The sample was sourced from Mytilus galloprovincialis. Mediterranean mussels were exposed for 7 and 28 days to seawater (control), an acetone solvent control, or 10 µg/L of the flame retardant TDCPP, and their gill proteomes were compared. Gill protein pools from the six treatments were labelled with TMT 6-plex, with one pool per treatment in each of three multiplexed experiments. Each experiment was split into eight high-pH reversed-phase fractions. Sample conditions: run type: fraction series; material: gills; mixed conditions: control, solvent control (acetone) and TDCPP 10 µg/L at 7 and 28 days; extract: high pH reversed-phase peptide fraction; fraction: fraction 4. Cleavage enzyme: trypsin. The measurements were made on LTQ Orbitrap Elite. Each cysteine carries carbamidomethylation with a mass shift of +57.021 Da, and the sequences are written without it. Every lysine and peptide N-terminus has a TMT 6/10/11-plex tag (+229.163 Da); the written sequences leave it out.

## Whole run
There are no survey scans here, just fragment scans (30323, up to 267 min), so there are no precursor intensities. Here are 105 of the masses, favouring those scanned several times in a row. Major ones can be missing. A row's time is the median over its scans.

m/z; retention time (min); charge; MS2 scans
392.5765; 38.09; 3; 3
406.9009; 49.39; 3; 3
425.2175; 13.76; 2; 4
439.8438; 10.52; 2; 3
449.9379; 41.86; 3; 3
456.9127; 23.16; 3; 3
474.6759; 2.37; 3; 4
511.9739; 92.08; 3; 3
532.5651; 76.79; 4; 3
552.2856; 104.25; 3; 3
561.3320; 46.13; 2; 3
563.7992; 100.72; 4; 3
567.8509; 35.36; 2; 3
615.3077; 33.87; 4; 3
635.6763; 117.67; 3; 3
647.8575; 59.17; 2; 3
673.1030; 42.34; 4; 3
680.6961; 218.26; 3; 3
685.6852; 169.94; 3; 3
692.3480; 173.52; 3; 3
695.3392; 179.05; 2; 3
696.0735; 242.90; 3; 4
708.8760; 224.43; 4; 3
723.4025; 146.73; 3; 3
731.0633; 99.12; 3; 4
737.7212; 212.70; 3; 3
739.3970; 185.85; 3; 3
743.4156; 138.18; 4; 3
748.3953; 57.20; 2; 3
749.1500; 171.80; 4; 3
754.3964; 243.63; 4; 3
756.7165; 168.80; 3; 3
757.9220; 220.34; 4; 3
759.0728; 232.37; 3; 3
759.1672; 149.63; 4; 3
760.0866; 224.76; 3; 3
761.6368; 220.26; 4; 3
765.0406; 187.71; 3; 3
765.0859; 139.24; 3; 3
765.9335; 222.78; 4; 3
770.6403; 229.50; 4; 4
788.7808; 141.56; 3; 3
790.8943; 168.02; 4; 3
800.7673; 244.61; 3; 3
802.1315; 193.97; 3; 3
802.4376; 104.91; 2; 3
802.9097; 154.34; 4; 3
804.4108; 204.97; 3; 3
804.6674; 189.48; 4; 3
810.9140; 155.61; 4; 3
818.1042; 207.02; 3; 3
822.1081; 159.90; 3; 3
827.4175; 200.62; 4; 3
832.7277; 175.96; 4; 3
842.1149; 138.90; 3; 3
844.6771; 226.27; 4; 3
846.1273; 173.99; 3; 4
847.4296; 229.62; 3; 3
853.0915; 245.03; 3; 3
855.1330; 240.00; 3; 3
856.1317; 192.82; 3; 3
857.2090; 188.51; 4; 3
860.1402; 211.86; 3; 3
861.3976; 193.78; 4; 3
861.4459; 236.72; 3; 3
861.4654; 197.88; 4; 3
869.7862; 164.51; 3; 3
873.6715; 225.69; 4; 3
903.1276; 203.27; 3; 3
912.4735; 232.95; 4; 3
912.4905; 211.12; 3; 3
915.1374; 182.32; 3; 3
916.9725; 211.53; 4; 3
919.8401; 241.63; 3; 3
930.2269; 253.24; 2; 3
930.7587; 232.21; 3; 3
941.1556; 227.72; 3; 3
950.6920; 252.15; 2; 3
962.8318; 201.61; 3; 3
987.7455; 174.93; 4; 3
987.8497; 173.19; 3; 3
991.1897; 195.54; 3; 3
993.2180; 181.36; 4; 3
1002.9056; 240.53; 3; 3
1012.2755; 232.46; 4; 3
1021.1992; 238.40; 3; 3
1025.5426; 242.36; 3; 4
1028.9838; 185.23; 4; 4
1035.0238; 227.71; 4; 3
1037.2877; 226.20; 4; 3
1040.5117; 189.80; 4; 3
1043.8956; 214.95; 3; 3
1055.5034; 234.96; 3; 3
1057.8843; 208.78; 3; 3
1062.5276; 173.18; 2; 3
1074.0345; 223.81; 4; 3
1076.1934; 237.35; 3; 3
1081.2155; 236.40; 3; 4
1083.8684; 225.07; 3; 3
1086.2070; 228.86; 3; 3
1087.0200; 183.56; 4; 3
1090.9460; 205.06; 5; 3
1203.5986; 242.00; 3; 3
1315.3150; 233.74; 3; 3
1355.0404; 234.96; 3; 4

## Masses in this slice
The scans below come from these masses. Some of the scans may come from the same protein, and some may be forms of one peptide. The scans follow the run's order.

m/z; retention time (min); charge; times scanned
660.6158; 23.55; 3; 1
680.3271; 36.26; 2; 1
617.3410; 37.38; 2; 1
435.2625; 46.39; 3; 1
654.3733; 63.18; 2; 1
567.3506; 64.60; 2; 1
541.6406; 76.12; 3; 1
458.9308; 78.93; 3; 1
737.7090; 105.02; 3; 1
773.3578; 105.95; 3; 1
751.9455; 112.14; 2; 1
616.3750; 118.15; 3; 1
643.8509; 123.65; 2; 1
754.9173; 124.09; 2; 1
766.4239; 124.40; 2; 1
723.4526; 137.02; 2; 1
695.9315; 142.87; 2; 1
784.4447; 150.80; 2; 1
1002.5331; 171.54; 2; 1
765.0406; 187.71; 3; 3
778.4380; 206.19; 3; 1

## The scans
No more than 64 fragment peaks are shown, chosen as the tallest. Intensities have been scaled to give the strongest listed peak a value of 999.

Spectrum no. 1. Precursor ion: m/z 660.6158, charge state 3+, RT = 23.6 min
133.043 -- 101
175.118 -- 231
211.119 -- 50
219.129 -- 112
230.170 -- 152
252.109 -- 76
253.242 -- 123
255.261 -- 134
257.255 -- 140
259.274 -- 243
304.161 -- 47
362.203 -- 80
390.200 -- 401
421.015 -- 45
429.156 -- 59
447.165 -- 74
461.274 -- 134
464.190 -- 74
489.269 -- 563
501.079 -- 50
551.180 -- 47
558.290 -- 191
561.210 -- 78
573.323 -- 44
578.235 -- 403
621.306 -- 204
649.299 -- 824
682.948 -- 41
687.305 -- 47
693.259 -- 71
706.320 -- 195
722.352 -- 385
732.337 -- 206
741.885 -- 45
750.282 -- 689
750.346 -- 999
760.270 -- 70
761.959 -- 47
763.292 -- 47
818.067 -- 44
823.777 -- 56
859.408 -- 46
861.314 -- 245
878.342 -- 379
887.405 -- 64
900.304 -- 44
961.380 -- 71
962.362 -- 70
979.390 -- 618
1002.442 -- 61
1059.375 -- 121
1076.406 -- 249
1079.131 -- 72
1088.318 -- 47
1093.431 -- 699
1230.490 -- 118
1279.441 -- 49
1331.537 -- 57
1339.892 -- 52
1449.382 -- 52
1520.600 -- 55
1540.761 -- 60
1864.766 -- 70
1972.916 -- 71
Ions assigned:
y1 +R	175.118
y2 +E	304.161
y3 +C	464.190
y4 +N	578.235
y5 +D	693.259
y6 +G	750.282
y7 +Q	878.342
y8 +T	979.390
y9 +N	1093.431
y10 +H	1230.490
y11 +T	1331.537
b1 +C	390.200
b2 +V	489.269
b3 +C	649.299
b4 +T	750.346
b5 +H	887.405
y3-NH3	447.165
y4-NH3	561.210
y7-NH3	861.314
y8-H2O	961.380
y8-NH3	962.362
y9-NH3	1076.406
b4-H2O	732.337
a1	362.203
a2	461.274
a3	621.306
a4	722.352
a5	859.408
internal HN	252.109
imm. C(cam)	133.043
intact tag	230.170
Shortlist:
  CVCTHNTQGDNCER 99%
From: Laminin, beta 1 (MGAL_10B068290, A0A8B6D042)

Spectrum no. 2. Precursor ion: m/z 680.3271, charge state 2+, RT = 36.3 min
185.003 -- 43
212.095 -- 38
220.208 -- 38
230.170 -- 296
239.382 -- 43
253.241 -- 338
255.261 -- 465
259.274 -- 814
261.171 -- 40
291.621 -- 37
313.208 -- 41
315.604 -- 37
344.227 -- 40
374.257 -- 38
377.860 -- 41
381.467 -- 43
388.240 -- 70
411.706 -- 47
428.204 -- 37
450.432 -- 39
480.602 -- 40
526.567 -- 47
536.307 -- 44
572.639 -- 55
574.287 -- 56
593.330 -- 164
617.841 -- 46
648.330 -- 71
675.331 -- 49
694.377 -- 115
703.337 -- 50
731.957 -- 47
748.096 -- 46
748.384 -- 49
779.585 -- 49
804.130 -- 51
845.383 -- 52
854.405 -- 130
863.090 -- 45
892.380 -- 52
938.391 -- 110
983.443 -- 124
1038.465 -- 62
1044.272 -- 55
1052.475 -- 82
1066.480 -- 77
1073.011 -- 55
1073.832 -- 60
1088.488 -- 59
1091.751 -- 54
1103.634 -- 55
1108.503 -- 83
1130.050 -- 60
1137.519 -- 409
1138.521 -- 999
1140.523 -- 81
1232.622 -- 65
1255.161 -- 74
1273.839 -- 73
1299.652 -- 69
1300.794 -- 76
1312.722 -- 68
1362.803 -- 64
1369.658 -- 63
Ions assigned:
y2 +CK	536.307
y3 +G	593.330
y4 +T	694.377
y5 +C	854.405
y6 +E	983.443
precursor-CH4SO(2+)	648.330
intact tag	230.170
Shortlist:
  M(ox)ECTGCK 90%
From: E3 ubiquitin-protein ligase NRDP1 (MGAL_10B069036, A0A8B6DH00)

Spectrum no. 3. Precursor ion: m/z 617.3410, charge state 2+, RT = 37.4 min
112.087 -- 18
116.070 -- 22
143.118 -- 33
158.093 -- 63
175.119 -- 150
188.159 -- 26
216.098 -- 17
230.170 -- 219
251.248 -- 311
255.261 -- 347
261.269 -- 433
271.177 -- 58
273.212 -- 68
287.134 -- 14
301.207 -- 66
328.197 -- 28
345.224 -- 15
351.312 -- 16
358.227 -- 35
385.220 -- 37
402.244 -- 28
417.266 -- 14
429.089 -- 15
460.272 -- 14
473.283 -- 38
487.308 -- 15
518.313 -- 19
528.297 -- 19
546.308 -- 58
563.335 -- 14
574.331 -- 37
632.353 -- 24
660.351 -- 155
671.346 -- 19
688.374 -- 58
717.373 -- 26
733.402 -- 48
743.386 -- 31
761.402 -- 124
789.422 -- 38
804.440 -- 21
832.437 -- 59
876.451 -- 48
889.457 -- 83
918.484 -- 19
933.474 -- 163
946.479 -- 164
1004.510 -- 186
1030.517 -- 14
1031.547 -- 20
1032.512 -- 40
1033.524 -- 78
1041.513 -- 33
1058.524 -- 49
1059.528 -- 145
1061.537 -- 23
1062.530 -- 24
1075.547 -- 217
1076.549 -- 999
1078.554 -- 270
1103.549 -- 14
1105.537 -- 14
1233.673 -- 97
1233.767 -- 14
Ions assigned:
y1 +R	175.119
y3 +GL	345.224
y4 +G	402.244
y5 +A	473.283
y6 +T	574.331
y7 +N	688.374
y8 +T	789.422
y9 +S	876.451
y10 +G	933.474
b1 +A	301.207
b2 +G	358.227
b4 +ST	546.308
b5 +N	660.351
b6 +T	761.402
b7 +A	832.437
b8 +G	889.457
b9 +G	946.479
y1-NH3	158.093
y2-NH3	271.177
y3-NH3	328.197
y4-NH3	385.220
y7-NH3	671.346
b4-H2O	528.297
b6-H2O	743.386
a1	273.212
a3	417.266
a4	518.313
a5	632.353
a6	733.402
a7	804.440
a9	918.484
precursor	1233.673
internal NTA	287.134
imm. R-NH3	112.087
intact tag	230.170
Shortlist:
  AGSTNTAGGLR 99%
From: Collagen, type VI, alpha (MGAL_10B022863, A0A8B6H779)

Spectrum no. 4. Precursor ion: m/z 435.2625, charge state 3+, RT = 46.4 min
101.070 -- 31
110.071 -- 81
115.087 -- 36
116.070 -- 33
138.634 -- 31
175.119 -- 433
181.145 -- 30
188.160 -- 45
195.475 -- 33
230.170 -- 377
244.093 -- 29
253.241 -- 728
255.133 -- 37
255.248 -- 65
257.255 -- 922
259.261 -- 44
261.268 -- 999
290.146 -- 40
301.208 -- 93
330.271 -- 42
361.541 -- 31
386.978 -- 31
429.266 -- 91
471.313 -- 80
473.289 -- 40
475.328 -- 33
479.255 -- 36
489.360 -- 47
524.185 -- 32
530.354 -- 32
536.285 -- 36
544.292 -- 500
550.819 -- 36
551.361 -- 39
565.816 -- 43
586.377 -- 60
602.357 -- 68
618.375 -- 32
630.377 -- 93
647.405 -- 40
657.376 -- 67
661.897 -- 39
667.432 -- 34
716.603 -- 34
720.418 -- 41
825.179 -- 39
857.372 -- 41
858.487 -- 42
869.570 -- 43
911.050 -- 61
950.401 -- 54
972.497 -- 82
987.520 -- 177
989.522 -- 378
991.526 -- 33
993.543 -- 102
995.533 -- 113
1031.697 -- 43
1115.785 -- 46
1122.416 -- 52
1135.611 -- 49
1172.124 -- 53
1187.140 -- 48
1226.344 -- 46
Ions assigned:
y1 +R	175.119
y2 +D	290.146
y3 +K	647.405
b1 +A	301.208
b2 +Q	429.266
b3 +D	544.292
b4 +L	657.376
y3-NH3	630.377
y5-NH3	858.487
imm. Q	101.070
intact tag	230.170
Shortlist:
  AQDLKDR 98%
From: Laminin, beta 1 (MGAL_10B068290, A0A8B6D042)

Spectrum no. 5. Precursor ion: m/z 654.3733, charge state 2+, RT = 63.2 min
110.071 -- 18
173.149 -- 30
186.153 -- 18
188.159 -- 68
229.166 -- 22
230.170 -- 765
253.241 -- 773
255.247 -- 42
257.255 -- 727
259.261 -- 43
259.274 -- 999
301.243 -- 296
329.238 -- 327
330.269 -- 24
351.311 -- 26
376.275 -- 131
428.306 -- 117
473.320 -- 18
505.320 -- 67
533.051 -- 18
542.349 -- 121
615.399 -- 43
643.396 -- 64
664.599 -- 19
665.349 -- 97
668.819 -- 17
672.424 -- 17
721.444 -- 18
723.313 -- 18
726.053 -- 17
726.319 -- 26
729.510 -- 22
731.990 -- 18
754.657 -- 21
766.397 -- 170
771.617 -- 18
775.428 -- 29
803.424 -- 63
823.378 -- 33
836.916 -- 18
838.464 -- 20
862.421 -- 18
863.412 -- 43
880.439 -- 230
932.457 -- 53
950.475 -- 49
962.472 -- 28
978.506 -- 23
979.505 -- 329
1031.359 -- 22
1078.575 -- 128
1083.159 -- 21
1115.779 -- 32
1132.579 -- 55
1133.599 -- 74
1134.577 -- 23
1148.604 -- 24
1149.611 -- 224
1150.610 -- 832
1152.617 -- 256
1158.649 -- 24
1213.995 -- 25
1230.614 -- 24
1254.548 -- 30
Ions assigned:
y1 +K	376.275
y2 +E	505.320
y3 +C	665.349
y4 +T	766.397
y5 +N	880.439
y6 +V	979.505
b1 +V	329.238
b2 +V	428.306
b3 +N	542.349
b4 +T	643.396
b5 +C	803.424
y5-H2O	862.421
y5-NH3	863.412
y6-NH3	962.472
a1	301.243
a4	615.399
a5	775.428
intact tag	230.170
Shortlist:
  VVNTCEK 99%
From: Ectoine hydroxylase (MGAL_10B050214, A0A8B6EA29)

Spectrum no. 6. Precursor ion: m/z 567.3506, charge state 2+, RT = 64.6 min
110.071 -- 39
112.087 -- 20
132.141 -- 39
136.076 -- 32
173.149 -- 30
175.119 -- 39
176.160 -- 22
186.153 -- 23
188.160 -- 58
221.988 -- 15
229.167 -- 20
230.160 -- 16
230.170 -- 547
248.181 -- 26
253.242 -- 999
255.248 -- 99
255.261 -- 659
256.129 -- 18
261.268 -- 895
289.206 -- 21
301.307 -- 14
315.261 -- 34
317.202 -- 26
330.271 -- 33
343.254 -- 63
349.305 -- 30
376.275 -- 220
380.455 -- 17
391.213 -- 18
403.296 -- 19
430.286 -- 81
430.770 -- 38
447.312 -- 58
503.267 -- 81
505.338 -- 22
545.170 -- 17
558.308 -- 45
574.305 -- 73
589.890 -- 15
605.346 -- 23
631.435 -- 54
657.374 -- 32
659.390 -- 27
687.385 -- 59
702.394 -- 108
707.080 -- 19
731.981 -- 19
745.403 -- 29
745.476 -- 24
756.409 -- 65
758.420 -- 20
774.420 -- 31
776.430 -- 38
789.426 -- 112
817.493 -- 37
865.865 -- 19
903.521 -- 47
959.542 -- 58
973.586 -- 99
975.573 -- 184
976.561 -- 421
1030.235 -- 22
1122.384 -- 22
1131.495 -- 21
Ions assigned:
y1 +K	376.275
y2 +A	447.312
y4 +AI	631.435
y6 +AD	817.493
b1 +S	317.202
b3 +AD	503.267
b4 +A	574.305
b5 +I	687.385
b6 +A	758.420
y2-NH3	430.286
a1	289.206
a5	659.390
intact tag	230.170
Shortlist:
  SADAIAK 50%
  another sequence or form 50%
From: PID domain-containing protein (MGAL_10B049982, A0A8B6G9Q0), if the peptide is right

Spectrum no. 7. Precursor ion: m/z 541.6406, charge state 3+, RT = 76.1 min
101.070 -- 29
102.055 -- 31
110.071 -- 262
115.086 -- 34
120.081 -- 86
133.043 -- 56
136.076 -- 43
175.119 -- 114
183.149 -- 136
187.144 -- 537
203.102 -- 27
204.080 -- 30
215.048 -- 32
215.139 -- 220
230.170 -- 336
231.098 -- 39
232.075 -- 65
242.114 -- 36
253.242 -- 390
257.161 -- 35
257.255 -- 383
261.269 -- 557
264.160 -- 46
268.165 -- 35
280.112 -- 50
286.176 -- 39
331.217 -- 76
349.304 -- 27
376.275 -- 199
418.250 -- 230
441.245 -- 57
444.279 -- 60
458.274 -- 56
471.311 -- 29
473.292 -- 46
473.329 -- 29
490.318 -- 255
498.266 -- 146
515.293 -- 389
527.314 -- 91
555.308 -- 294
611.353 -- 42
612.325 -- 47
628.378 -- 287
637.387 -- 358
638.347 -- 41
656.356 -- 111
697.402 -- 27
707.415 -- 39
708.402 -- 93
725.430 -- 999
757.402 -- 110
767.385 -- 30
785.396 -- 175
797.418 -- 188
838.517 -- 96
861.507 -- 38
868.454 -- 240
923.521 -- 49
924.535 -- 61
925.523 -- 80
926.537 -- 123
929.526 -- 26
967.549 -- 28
Ions assigned:
y1 +R	175.119
y4 +PSV	458.274
y5 +G	515.293
y6 +I	628.378
y7 +P	725.430
y8 +I	838.517
y9 +E	967.549
b1 +T	331.217
b2 +S	418.250
b3 +H	555.308
b4 +T	656.356
b5 +E	785.396
b7(2+) +IP	498.266
y2-NH3	257.161
y4-NH3	441.245
y6-NH3	611.353
y7-H2O	707.415
y7-NH3	708.402
b4-H2O	638.347
b5-H2O	767.385
a3	527.314
a5	757.402
internal TE-CO	203.102
internal TE	231.098
internal GPS	242.114
internal PIG	268.165
imm. E	102.055
imm. H	110.071
intact tag	230.170
Shortlist:
  TSHTEIPIGPSVR 99%
From: Dihydrolipoamide acetyltransferase component of pyruvate dehydrogenase complex (MGAL_10B026532, A0A8B6D484)

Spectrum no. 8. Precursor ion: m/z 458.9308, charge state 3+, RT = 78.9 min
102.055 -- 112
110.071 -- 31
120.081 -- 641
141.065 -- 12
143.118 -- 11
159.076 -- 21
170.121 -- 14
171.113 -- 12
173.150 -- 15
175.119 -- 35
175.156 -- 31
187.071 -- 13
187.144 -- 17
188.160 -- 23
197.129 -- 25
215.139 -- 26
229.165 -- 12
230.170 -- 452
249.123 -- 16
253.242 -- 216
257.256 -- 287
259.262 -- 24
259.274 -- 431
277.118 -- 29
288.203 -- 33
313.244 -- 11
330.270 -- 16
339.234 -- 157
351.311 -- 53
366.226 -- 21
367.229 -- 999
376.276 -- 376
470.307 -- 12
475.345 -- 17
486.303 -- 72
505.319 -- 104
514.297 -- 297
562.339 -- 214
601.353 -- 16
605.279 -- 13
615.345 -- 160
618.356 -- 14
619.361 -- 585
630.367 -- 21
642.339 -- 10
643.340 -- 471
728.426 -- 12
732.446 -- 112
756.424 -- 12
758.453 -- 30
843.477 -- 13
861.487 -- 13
Ions assigned:
y1 +K	376.276
y2 +E	505.319
y3 +G	562.339
y4 +G	619.361
y5 +L	732.446
y6 +E	861.487
b1 +H	367.229
b2 +F	514.297
b3 +E	643.340
b4 +L	756.424
y4-H2O	601.353
y6-H2O	843.477
a1	339.234
a2	486.303
a3	615.345
a4	728.426
internal LG-CO	143.118
internal GE-CO	159.076
internal LG	171.113
internal GE	187.071
internal FE-CO	249.123
internal FE	277.118
imm. E	102.055
imm. H	110.071
imm. F	120.081
intact tag	230.170
Shortlist:
  HFELGGEK 99%
From: E3 ubiquitin-protein ligase NRDP1 (MGAL_10B069036, A0A8B6DH00)

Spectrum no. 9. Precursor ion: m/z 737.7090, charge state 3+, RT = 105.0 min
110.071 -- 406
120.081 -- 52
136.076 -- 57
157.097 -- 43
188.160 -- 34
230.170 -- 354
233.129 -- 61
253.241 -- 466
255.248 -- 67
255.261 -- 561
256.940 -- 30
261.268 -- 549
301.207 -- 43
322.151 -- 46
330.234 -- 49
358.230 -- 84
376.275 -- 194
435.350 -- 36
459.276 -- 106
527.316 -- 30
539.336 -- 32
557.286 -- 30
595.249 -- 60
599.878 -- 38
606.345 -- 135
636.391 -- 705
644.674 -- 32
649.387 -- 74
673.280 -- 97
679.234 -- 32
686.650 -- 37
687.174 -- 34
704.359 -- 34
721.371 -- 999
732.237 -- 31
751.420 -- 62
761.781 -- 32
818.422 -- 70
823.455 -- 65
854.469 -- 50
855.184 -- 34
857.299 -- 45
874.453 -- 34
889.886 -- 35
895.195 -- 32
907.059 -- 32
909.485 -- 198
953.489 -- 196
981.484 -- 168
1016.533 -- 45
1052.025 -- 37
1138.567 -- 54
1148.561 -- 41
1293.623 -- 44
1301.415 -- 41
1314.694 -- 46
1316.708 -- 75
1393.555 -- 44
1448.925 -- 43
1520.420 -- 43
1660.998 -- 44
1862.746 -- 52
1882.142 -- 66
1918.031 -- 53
Ions assigned:
y1 +K	376.275
y2 +Y	539.336
y3 +P	636.391
y4 +D	751.420
y6 +SA	909.485
b1 +A	301.207
b2 +G	358.230
b3 +T	459.276
b4 +F	606.345
b5 +D	721.371
b6 +P	818.422
b7 +Y	981.484
a2	330.234
a7	953.489
internal PSH	322.151
internal PSHSAD	595.249
imm. H	110.071
imm. F	120.081
imm. Y	136.076
intact tag	230.170
Shortlist:
  AGTFDPYPSHSADPYK 99%
From: Cilia-and flagella-associated protein 96 (MGAL_10B017616, A0A8B6EGF0)

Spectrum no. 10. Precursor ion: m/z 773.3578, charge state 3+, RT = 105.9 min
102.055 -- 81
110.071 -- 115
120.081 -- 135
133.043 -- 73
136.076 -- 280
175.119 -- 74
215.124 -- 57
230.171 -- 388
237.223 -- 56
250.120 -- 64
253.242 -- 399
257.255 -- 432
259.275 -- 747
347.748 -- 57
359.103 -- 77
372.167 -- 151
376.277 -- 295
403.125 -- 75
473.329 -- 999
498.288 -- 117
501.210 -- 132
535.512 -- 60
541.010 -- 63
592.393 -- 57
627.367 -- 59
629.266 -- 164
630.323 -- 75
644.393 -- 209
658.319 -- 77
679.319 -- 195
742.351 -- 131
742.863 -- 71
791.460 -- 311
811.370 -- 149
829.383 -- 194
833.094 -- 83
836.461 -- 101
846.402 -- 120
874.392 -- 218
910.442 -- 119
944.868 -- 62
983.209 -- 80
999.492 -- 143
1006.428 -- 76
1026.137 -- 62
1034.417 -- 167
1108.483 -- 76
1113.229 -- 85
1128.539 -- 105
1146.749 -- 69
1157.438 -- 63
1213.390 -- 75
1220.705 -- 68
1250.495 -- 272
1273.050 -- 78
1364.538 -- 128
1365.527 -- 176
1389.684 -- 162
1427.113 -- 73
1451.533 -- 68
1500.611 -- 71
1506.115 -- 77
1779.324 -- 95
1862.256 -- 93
Ions assigned:
y1 +K	376.277
y2 +P	473.329
y4 +GN	644.393
y5 +F	791.460
b3 +GPN	498.288
b4 +C	658.319
b6 +DT	874.392
b7 +C	1034.417
b9 +TD	1250.495
b10 +N	1364.538
y4-NH3	627.367
a4	630.323
a6	846.402
a7	1006.428
imm. F	120.081
imm. C(cam)	133.043
imm. Y	136.076
intact tag	230.171
Shortlist:
  GPNCDTCTDNYFGNPK 99%
From: Laminin, beta 1 (MGAL_10B068290, A0A8B6D042)

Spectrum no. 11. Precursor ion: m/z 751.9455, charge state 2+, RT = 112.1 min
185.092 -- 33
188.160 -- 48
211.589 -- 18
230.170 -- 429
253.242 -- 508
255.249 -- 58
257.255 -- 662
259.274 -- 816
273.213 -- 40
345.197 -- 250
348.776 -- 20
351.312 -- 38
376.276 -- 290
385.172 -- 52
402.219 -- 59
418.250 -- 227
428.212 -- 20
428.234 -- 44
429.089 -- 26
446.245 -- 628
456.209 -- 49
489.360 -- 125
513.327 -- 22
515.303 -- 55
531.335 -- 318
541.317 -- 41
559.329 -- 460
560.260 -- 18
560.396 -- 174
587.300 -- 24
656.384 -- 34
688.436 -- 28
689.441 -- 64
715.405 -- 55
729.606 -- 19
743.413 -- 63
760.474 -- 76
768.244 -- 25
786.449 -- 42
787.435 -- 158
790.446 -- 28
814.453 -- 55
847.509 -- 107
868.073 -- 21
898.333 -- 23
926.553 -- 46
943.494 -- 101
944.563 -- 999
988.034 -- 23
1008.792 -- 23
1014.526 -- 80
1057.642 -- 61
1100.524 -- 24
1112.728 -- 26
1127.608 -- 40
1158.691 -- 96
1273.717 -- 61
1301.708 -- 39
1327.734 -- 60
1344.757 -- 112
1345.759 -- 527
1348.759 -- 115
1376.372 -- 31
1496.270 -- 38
Ions assigned:
y1 +K	376.276
y2 +L	489.360
y3 +A	560.396
y4 +E	689.441
y5 +A	760.474
y6 +S	847.509
y7 +P	944.563
y8 +I	1057.642
y9 +T	1158.691
b1 +D	345.197
b2 +T	446.245
b3 +I	559.329
b4 +P	656.384
b5 +S	743.413
b6 +A	814.453
b7 +E	943.494
b8 +A	1014.526
b9 +L	1127.608
y7-H2O	926.553
b2-H2O	428.234
b3-H2O	541.317
a2	418.250
a3	531.335
internal PS	185.092
internal PSAE	385.172
internal PSAEA	456.209
intact tag	230.170
Shortlist:
  DTIPSAEALK 99%
From: Collagen, type VI, alpha (MGAL_10B022863, A0A8B6H779)

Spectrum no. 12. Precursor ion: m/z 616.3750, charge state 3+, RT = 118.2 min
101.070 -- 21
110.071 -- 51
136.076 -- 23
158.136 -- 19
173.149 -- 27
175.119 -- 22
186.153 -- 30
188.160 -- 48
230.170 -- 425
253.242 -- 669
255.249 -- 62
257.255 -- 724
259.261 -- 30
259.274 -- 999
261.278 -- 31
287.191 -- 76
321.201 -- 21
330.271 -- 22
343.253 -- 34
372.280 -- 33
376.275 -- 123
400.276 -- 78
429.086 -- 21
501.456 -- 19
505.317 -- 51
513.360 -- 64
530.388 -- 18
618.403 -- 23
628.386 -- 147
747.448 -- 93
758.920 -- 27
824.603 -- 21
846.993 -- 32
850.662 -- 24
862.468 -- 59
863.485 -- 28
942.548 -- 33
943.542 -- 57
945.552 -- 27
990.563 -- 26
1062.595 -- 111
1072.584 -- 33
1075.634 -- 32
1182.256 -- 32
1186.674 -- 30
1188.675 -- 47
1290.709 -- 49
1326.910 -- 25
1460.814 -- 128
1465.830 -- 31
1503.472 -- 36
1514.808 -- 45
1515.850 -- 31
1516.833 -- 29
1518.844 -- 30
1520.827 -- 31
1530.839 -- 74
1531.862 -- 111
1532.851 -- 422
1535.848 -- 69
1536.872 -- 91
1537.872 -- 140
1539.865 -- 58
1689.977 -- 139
Ions assigned:
y1 +K	376.275
y2 +E	505.317
y3 +L	618.403
y4 +E	747.448
y5 +D	862.468
b1 +G	287.191
b2 +L	400.276
b3 +L	513.360
b4 +D	628.386
a2	372.280
intact tag	230.170
Shortlist:
  GLLDKDELEK 90%
From: Ectoine hydroxylase (MGAL_10B050214, A0A8B6EA29)

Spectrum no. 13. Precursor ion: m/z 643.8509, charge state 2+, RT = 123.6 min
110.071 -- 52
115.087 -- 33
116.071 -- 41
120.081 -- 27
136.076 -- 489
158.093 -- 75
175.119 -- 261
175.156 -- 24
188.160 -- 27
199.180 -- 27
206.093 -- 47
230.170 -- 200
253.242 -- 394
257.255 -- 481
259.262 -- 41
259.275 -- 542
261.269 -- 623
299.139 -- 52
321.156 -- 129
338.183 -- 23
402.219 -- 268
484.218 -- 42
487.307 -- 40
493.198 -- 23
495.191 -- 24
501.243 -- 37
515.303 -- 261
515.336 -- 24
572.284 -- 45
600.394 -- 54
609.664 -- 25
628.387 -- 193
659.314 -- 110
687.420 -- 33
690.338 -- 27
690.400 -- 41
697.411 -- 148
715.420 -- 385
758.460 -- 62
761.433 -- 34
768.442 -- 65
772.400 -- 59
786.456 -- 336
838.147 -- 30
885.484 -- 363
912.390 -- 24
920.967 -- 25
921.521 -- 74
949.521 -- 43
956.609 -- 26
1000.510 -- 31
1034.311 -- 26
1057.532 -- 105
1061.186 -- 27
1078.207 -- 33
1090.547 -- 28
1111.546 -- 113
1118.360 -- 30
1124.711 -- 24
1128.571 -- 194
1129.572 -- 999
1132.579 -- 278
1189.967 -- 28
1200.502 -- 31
Ions assigned:
y1 +R	175.119
y2 +Y	338.183
y3 +Y	501.243
y4 +A	572.284
y5 +S	659.314
y6 +I	772.400
y7 +L	885.484
y8 +D	1000.510
b2 +GD	402.219
b3 +L	515.303
b4 +I	628.387
b5 +S	715.420
b6 +A	786.456
b7 +Y	949.521
y1-NH3	158.093
y2-NH3	321.156
y3-NH3	484.218
b5-H2O	697.411
b6-H2O	768.442
a3	487.307
a4	600.394
a5	687.420
a6	758.460
a7	921.521
imm. Y	136.076
intact tag	230.170
Shortlist:
  GDLISAYYR 99%
From: Proline iminopeptidase (MGAL_10B006652, A0A8B6FIV8)

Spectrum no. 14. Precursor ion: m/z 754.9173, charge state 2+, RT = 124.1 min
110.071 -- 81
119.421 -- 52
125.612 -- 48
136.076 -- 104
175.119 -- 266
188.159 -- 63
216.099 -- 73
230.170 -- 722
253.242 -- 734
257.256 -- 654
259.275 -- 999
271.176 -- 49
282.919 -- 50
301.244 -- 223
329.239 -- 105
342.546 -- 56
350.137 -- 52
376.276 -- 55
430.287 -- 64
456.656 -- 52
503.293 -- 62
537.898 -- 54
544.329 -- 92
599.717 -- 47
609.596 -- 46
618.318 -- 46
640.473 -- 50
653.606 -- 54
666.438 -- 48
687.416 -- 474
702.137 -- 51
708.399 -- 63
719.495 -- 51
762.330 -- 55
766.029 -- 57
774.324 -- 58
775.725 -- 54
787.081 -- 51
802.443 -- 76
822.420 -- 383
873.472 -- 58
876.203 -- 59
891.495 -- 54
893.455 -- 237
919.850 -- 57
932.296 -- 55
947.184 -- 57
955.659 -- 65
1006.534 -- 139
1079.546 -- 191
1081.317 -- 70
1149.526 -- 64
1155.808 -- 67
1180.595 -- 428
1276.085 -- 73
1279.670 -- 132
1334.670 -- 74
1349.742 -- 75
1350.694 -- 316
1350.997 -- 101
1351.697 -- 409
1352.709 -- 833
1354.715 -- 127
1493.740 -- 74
Ions assigned:
y1 +R	175.119
y4 +SQL	503.293
y6 +AL	687.416
y7 +D	802.443
y9 +NY	1079.546
y10 +T	1180.595
b1 +V	329.239
b2 +T	430.287
b3 +N	544.329
b5 +YD	822.420
b6 +A	893.455
b7 +L	1006.534
y2-NH3	271.176
a1	301.244
internal YDA	350.137
imm. Y	136.076
intact tag	230.170
Shortlist:
  VTNYDALSQLR 99%
From: Collagen, type VI, alpha (MGAL_10B022863, A0A8B6H779)

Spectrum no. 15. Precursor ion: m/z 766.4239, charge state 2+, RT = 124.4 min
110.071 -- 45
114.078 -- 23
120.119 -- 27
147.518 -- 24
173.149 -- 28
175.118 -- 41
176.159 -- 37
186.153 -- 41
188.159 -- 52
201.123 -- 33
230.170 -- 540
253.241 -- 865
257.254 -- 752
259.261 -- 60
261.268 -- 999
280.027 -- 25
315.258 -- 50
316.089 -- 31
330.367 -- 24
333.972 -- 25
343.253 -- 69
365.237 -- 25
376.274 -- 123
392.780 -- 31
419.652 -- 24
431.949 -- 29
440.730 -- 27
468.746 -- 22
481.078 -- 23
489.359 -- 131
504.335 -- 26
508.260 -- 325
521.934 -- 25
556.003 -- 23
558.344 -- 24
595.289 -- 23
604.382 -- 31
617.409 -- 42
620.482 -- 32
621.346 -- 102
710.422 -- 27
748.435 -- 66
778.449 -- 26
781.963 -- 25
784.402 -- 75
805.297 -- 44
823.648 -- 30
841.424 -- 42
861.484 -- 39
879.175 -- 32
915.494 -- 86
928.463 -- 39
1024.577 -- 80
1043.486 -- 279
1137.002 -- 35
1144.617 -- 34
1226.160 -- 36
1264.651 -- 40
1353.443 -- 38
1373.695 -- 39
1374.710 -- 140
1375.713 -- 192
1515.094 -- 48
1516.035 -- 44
Ions assigned:
y1 +K	376.274
y2 +I	489.359
y3 +D	604.382
y5 +GS	748.435
y7 +LY	1024.577
b2 +YD	508.260
b3 +L	621.346
b4 +Y	784.402
b5 +G	841.424
b6 +S	928.463
b7 +D	1043.486
a1	365.237
intact tag	230.170
Shortlist:
  YDLYGSDIK 99%
From: glutathione transferase (MGAL_10B017881, A0A8B6DSG8)

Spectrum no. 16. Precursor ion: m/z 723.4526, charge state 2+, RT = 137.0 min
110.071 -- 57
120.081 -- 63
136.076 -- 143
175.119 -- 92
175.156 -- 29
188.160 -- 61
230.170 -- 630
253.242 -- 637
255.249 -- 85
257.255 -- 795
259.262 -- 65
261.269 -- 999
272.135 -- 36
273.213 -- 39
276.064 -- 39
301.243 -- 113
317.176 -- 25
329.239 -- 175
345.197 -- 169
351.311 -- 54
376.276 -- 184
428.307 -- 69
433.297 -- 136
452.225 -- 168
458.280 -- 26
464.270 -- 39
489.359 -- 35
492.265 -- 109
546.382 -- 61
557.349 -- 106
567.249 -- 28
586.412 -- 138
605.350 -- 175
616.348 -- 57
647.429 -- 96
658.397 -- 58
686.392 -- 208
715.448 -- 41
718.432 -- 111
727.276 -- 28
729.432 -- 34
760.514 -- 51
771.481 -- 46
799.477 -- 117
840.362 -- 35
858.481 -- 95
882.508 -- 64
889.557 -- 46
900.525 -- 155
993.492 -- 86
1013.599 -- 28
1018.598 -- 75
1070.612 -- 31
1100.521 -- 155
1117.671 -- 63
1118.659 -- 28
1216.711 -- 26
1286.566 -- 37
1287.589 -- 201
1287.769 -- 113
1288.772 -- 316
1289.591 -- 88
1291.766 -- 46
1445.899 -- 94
Ions assigned:
y1 +K	376.276
y2 +G	433.297
y3 +I	546.382
y4 +T	647.429
y5 +L	760.514
y6 +E	889.557
y7 +E	1018.598
y8 +V	1117.671
b1 +V	329.239
b2 +V	428.307
b3 +E	557.349
b4 +E	686.392
b5 +L	799.477
b6 +T	900.525
b7 +I	1013.599
b6-H2O	882.508
a1	301.243
a4	658.397
a5	771.481
precursor	1445.899
intact tag	230.170
Shortlist:
  VVEELTIGK 99%
From: Collagen, type VI, alpha (MGAL_10B022863, A0A8B6H779)

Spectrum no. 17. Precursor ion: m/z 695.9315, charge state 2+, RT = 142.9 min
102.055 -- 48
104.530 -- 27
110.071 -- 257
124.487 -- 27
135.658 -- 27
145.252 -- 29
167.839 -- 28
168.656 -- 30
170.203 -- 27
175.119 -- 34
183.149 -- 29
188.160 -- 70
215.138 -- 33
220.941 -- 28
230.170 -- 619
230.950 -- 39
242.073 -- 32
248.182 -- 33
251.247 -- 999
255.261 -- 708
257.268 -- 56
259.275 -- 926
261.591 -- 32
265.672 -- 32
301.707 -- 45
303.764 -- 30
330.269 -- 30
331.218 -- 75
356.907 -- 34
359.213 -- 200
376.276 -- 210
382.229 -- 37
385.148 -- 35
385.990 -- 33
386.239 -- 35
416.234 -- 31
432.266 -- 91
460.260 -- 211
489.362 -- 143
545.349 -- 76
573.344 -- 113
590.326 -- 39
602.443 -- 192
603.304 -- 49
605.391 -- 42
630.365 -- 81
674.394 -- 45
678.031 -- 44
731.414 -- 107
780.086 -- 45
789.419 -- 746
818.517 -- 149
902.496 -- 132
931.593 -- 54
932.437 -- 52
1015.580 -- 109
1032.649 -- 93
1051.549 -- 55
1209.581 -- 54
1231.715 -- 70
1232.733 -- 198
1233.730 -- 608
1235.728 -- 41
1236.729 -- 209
Ions assigned:
y1 +K	376.276
y2 +L	489.362
y3 +I	602.443
y5 +TD	818.517
y6 +I	931.593
y7 +T	1032.649
b1 +E	359.213
b2 +T	460.260
b3 +I	573.344
b4 +T	674.394
b5 +D	789.419
b6 +I	902.496
b7 +L	1015.580
a1	331.218
a2	432.266
a3	545.349
imm. E	102.055
intact tag	230.170
Shortlist:
  ETITDILK 99%
From: Uncharacterized protein (MGAL_10B054527, A0A8B6EBX5)

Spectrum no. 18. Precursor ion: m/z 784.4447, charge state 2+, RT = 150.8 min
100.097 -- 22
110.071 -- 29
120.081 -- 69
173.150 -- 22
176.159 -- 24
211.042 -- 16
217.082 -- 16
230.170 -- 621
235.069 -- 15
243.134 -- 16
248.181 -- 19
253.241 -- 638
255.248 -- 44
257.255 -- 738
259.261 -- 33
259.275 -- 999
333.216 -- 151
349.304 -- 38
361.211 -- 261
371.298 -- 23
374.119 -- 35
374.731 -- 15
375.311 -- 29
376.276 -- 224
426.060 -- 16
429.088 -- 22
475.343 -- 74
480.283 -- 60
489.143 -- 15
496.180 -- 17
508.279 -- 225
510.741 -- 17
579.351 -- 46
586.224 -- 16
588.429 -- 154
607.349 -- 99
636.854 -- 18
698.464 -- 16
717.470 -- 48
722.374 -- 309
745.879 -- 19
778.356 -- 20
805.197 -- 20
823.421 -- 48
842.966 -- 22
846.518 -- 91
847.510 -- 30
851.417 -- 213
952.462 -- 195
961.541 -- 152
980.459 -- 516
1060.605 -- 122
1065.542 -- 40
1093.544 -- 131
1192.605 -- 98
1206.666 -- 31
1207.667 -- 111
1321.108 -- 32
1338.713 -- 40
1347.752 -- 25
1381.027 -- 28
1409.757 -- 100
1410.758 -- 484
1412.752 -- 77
Ions assigned:
y1 +K	376.276
y2 +V	475.343
y3 +L	588.429
y4 +E	717.470
y5 +E	846.518
y6 +D	961.541
y7 +V	1060.605
y8 +F	1207.667
b1 +M	361.211
b2 +F	508.279
b3 +V	607.349
b4 +D	722.374
b5 +E	851.417
b6 +E	980.459
b7 +L	1093.544
b8 +V	1192.605
a1	333.216
a2	480.283
a3	579.351
a5	823.421
a6	952.462
a7	1065.542
internal DEE	374.119
imm. F	120.081
intact tag	230.170
Shortlist:
  MFVDEELVK 99%
From: Proline iminopeptidase (MGAL_10B006652, A0A8B6FIV8)

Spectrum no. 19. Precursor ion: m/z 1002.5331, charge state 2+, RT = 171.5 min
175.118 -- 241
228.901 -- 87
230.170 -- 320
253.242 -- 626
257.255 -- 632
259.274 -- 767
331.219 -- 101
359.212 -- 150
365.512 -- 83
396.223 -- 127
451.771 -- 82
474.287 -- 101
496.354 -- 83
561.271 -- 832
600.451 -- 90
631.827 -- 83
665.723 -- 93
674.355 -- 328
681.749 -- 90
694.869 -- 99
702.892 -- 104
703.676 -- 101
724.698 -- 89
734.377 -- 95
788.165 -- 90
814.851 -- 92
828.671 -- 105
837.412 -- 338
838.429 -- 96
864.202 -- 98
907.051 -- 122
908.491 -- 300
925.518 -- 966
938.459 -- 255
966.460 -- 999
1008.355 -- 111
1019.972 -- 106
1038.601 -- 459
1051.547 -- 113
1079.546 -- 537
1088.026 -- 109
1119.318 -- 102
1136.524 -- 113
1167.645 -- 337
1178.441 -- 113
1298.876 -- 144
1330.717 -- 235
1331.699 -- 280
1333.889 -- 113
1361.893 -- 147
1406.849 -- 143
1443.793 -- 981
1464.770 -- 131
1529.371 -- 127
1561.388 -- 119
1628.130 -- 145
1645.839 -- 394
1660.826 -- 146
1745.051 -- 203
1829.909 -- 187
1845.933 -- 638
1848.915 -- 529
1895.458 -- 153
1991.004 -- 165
Ions assigned:
y1 +R	175.118
y9	925.518
y10 +L	1038.601
y11 +E	1167.645
y12 +Y	1330.717
y13 +L	1443.793
b1 +E	359.212
b3 +SD	561.271
b4 +L	674.355
b5 +Y	837.412
b6 +E	966.460
b7 +L	1079.546
y9-NH3	908.491
a1	331.219
a6	938.459
a7	1051.547
internal LPGQ	396.223
intact tag	230.170
Shortlist:
  ESDLYELPGQLGNALR 99%
From: Collagen, type VI, alpha (MGAL_10B022863, A0A8B6H779)

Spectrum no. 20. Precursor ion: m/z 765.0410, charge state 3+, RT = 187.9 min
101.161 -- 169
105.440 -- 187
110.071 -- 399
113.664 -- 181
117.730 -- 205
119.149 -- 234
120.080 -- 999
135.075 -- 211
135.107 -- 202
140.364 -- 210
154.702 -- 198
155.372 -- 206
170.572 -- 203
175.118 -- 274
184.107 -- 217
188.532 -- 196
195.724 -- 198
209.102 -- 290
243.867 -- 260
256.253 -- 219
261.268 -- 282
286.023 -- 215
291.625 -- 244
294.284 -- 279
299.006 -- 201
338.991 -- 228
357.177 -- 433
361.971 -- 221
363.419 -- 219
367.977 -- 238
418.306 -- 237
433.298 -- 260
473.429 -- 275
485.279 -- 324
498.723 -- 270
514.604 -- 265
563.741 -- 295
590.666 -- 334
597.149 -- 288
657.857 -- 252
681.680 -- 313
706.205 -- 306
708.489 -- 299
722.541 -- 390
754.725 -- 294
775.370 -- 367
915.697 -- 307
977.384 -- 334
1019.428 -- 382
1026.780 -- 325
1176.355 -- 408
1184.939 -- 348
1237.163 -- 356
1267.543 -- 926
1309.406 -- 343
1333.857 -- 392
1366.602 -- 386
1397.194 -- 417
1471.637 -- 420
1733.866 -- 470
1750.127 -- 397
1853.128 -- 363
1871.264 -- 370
Ions assigned: no ion series assigned
Shortlist: none found

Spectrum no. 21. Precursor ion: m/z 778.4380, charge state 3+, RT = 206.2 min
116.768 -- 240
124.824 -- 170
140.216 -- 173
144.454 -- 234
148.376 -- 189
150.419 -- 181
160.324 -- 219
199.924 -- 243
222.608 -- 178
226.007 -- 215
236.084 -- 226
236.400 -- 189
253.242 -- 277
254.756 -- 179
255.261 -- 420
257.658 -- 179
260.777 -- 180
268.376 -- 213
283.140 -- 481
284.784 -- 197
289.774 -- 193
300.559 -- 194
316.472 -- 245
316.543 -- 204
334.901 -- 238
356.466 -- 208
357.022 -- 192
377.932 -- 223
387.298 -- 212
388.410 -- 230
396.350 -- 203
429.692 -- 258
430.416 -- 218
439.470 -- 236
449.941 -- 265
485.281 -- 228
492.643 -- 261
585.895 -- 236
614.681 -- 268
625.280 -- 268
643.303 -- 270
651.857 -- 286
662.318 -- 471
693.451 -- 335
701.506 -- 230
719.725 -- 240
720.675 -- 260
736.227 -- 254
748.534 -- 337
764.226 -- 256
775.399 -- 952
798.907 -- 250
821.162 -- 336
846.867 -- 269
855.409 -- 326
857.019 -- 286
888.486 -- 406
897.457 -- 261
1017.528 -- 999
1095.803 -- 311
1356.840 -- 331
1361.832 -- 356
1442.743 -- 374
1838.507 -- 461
Ions assigned:
y4	693.451
b4	662.318
b5 +L	775.399
b6 +L	888.486
b7 +E	1017.528
Shortlist:
  SESELLELPGQIDFGLK 65%
  another sequence or form 35%
From: Collagen, type VI, alpha (MGAL_10B022863, A0A8B6H779), if the peptide is right

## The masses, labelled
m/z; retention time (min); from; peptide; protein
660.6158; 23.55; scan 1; CVCTHNTQGDNCER; Laminin, beta 1 (A0A8B6D042)
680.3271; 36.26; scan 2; M(ox)ECTGCK; E3 ubiquitin-protein ligase NRDP1 (A0A8B6DH00)
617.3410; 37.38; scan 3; AGSTNTAGGLR; Collagen, type VI, alpha (A0A8B6H779)
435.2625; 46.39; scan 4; AQDLKDR; Laminin, beta 1 (A0A8B6D042)
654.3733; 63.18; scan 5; VVNTCEK; Ectoine hydroxylase (A0A8B6EA29)
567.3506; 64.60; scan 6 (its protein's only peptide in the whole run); SADAIAK (only a guess); PID domain-containing protein (A0A8B6G9Q0), if the peptide is right (rests on one peptide)
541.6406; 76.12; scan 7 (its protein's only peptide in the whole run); TSHTEIPIGPSVR; Dihydrolipoamide acetyltransferase component of pyruvate dehydrogenase complex (A0A8B6D484) (rests on one peptide)
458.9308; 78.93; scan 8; HFELGGEK; E3 ubiquitin-protein ligase NRDP1 (A0A8B6DH00)
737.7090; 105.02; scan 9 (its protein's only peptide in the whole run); AGTFDPYPSHSADPYK; Cilia-and flagella-associated protein 96 (A0A8B6EGF0) (rests on one peptide)
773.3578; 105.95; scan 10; GPNCDTCTDNYFGNPK; Laminin, beta 1 (A0A8B6D042)
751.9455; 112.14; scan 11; DTIPSAEALK; Collagen, type VI, alpha (A0A8B6H779)
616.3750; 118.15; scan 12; GLLDKDELEK; Ectoine hydroxylase (A0A8B6EA29)
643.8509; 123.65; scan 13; GDLISAYYR; Proline iminopeptidase (A0A8B6FIV8)
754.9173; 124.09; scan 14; VTNYDALSQLR; Collagen, type VI, alpha (A0A8B6H779)
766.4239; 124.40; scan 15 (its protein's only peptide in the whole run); YDLYGSDIK; glutathione transferase (A0A8B6DSG8) (rests on one peptide)
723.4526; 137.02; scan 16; VVEELTIGK; Collagen, type VI, alpha (A0A8B6H779)
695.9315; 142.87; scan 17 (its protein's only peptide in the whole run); ETITDILK; Uncharacterized protein (A0A8B6EBX5) (rests on one peptide)
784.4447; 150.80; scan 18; MFVDEELVK; Proline iminopeptidase (A0A8B6FIV8)
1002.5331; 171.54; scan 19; ESDLYELPGQLGNALR; Collagen, type VI, alpha (A0A8B6H779)
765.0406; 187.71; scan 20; unassigned; -
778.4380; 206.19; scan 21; SESELLELPGQIDFGLK (uncertain); Collagen, type VI, alpha (A0A8B6H779), if the peptide is right

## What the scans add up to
- Scans 1, 4 and 10: 3 peptides of Laminin, beta 1 (MGAL_10B068290, A0A8B6D042). These scans cover residues 294-307, 940-955 and 1693-1699 of its 1761 residues.
- Scans 2 and 8: 2 peptides of E3 ubiquitin-protein ligase NRDP1 (MGAL_10B069036, A0A8B6DH00). These scans cover residues 72-78 and 90-97 of its 438 residues.
- Scans 3, 11, 14, 16 and 19: 5 peptides of Collagen, type VI, alpha (MGAL_10B022863, A0A8B6H779). These scans cover residues 5085-5100, 5525-5535, 6063-6071, 6336-6346 and 6379-6388 of its 6443 residues. Scan 21 may belong here too.
- Scans 5 and 12: 2 peptides of Ectoine hydroxylase (MGAL_10B050214, A0A8B6EA29). These scans cover residues 32-41 and 89-95 of its 289 residues.
- Scans 13 and 18: 2 peptides of Proline iminopeptidase (MGAL_10B006652, A0A8B6FIV8). These scans cover residues 175-183 and 210-218 of its 318 residues.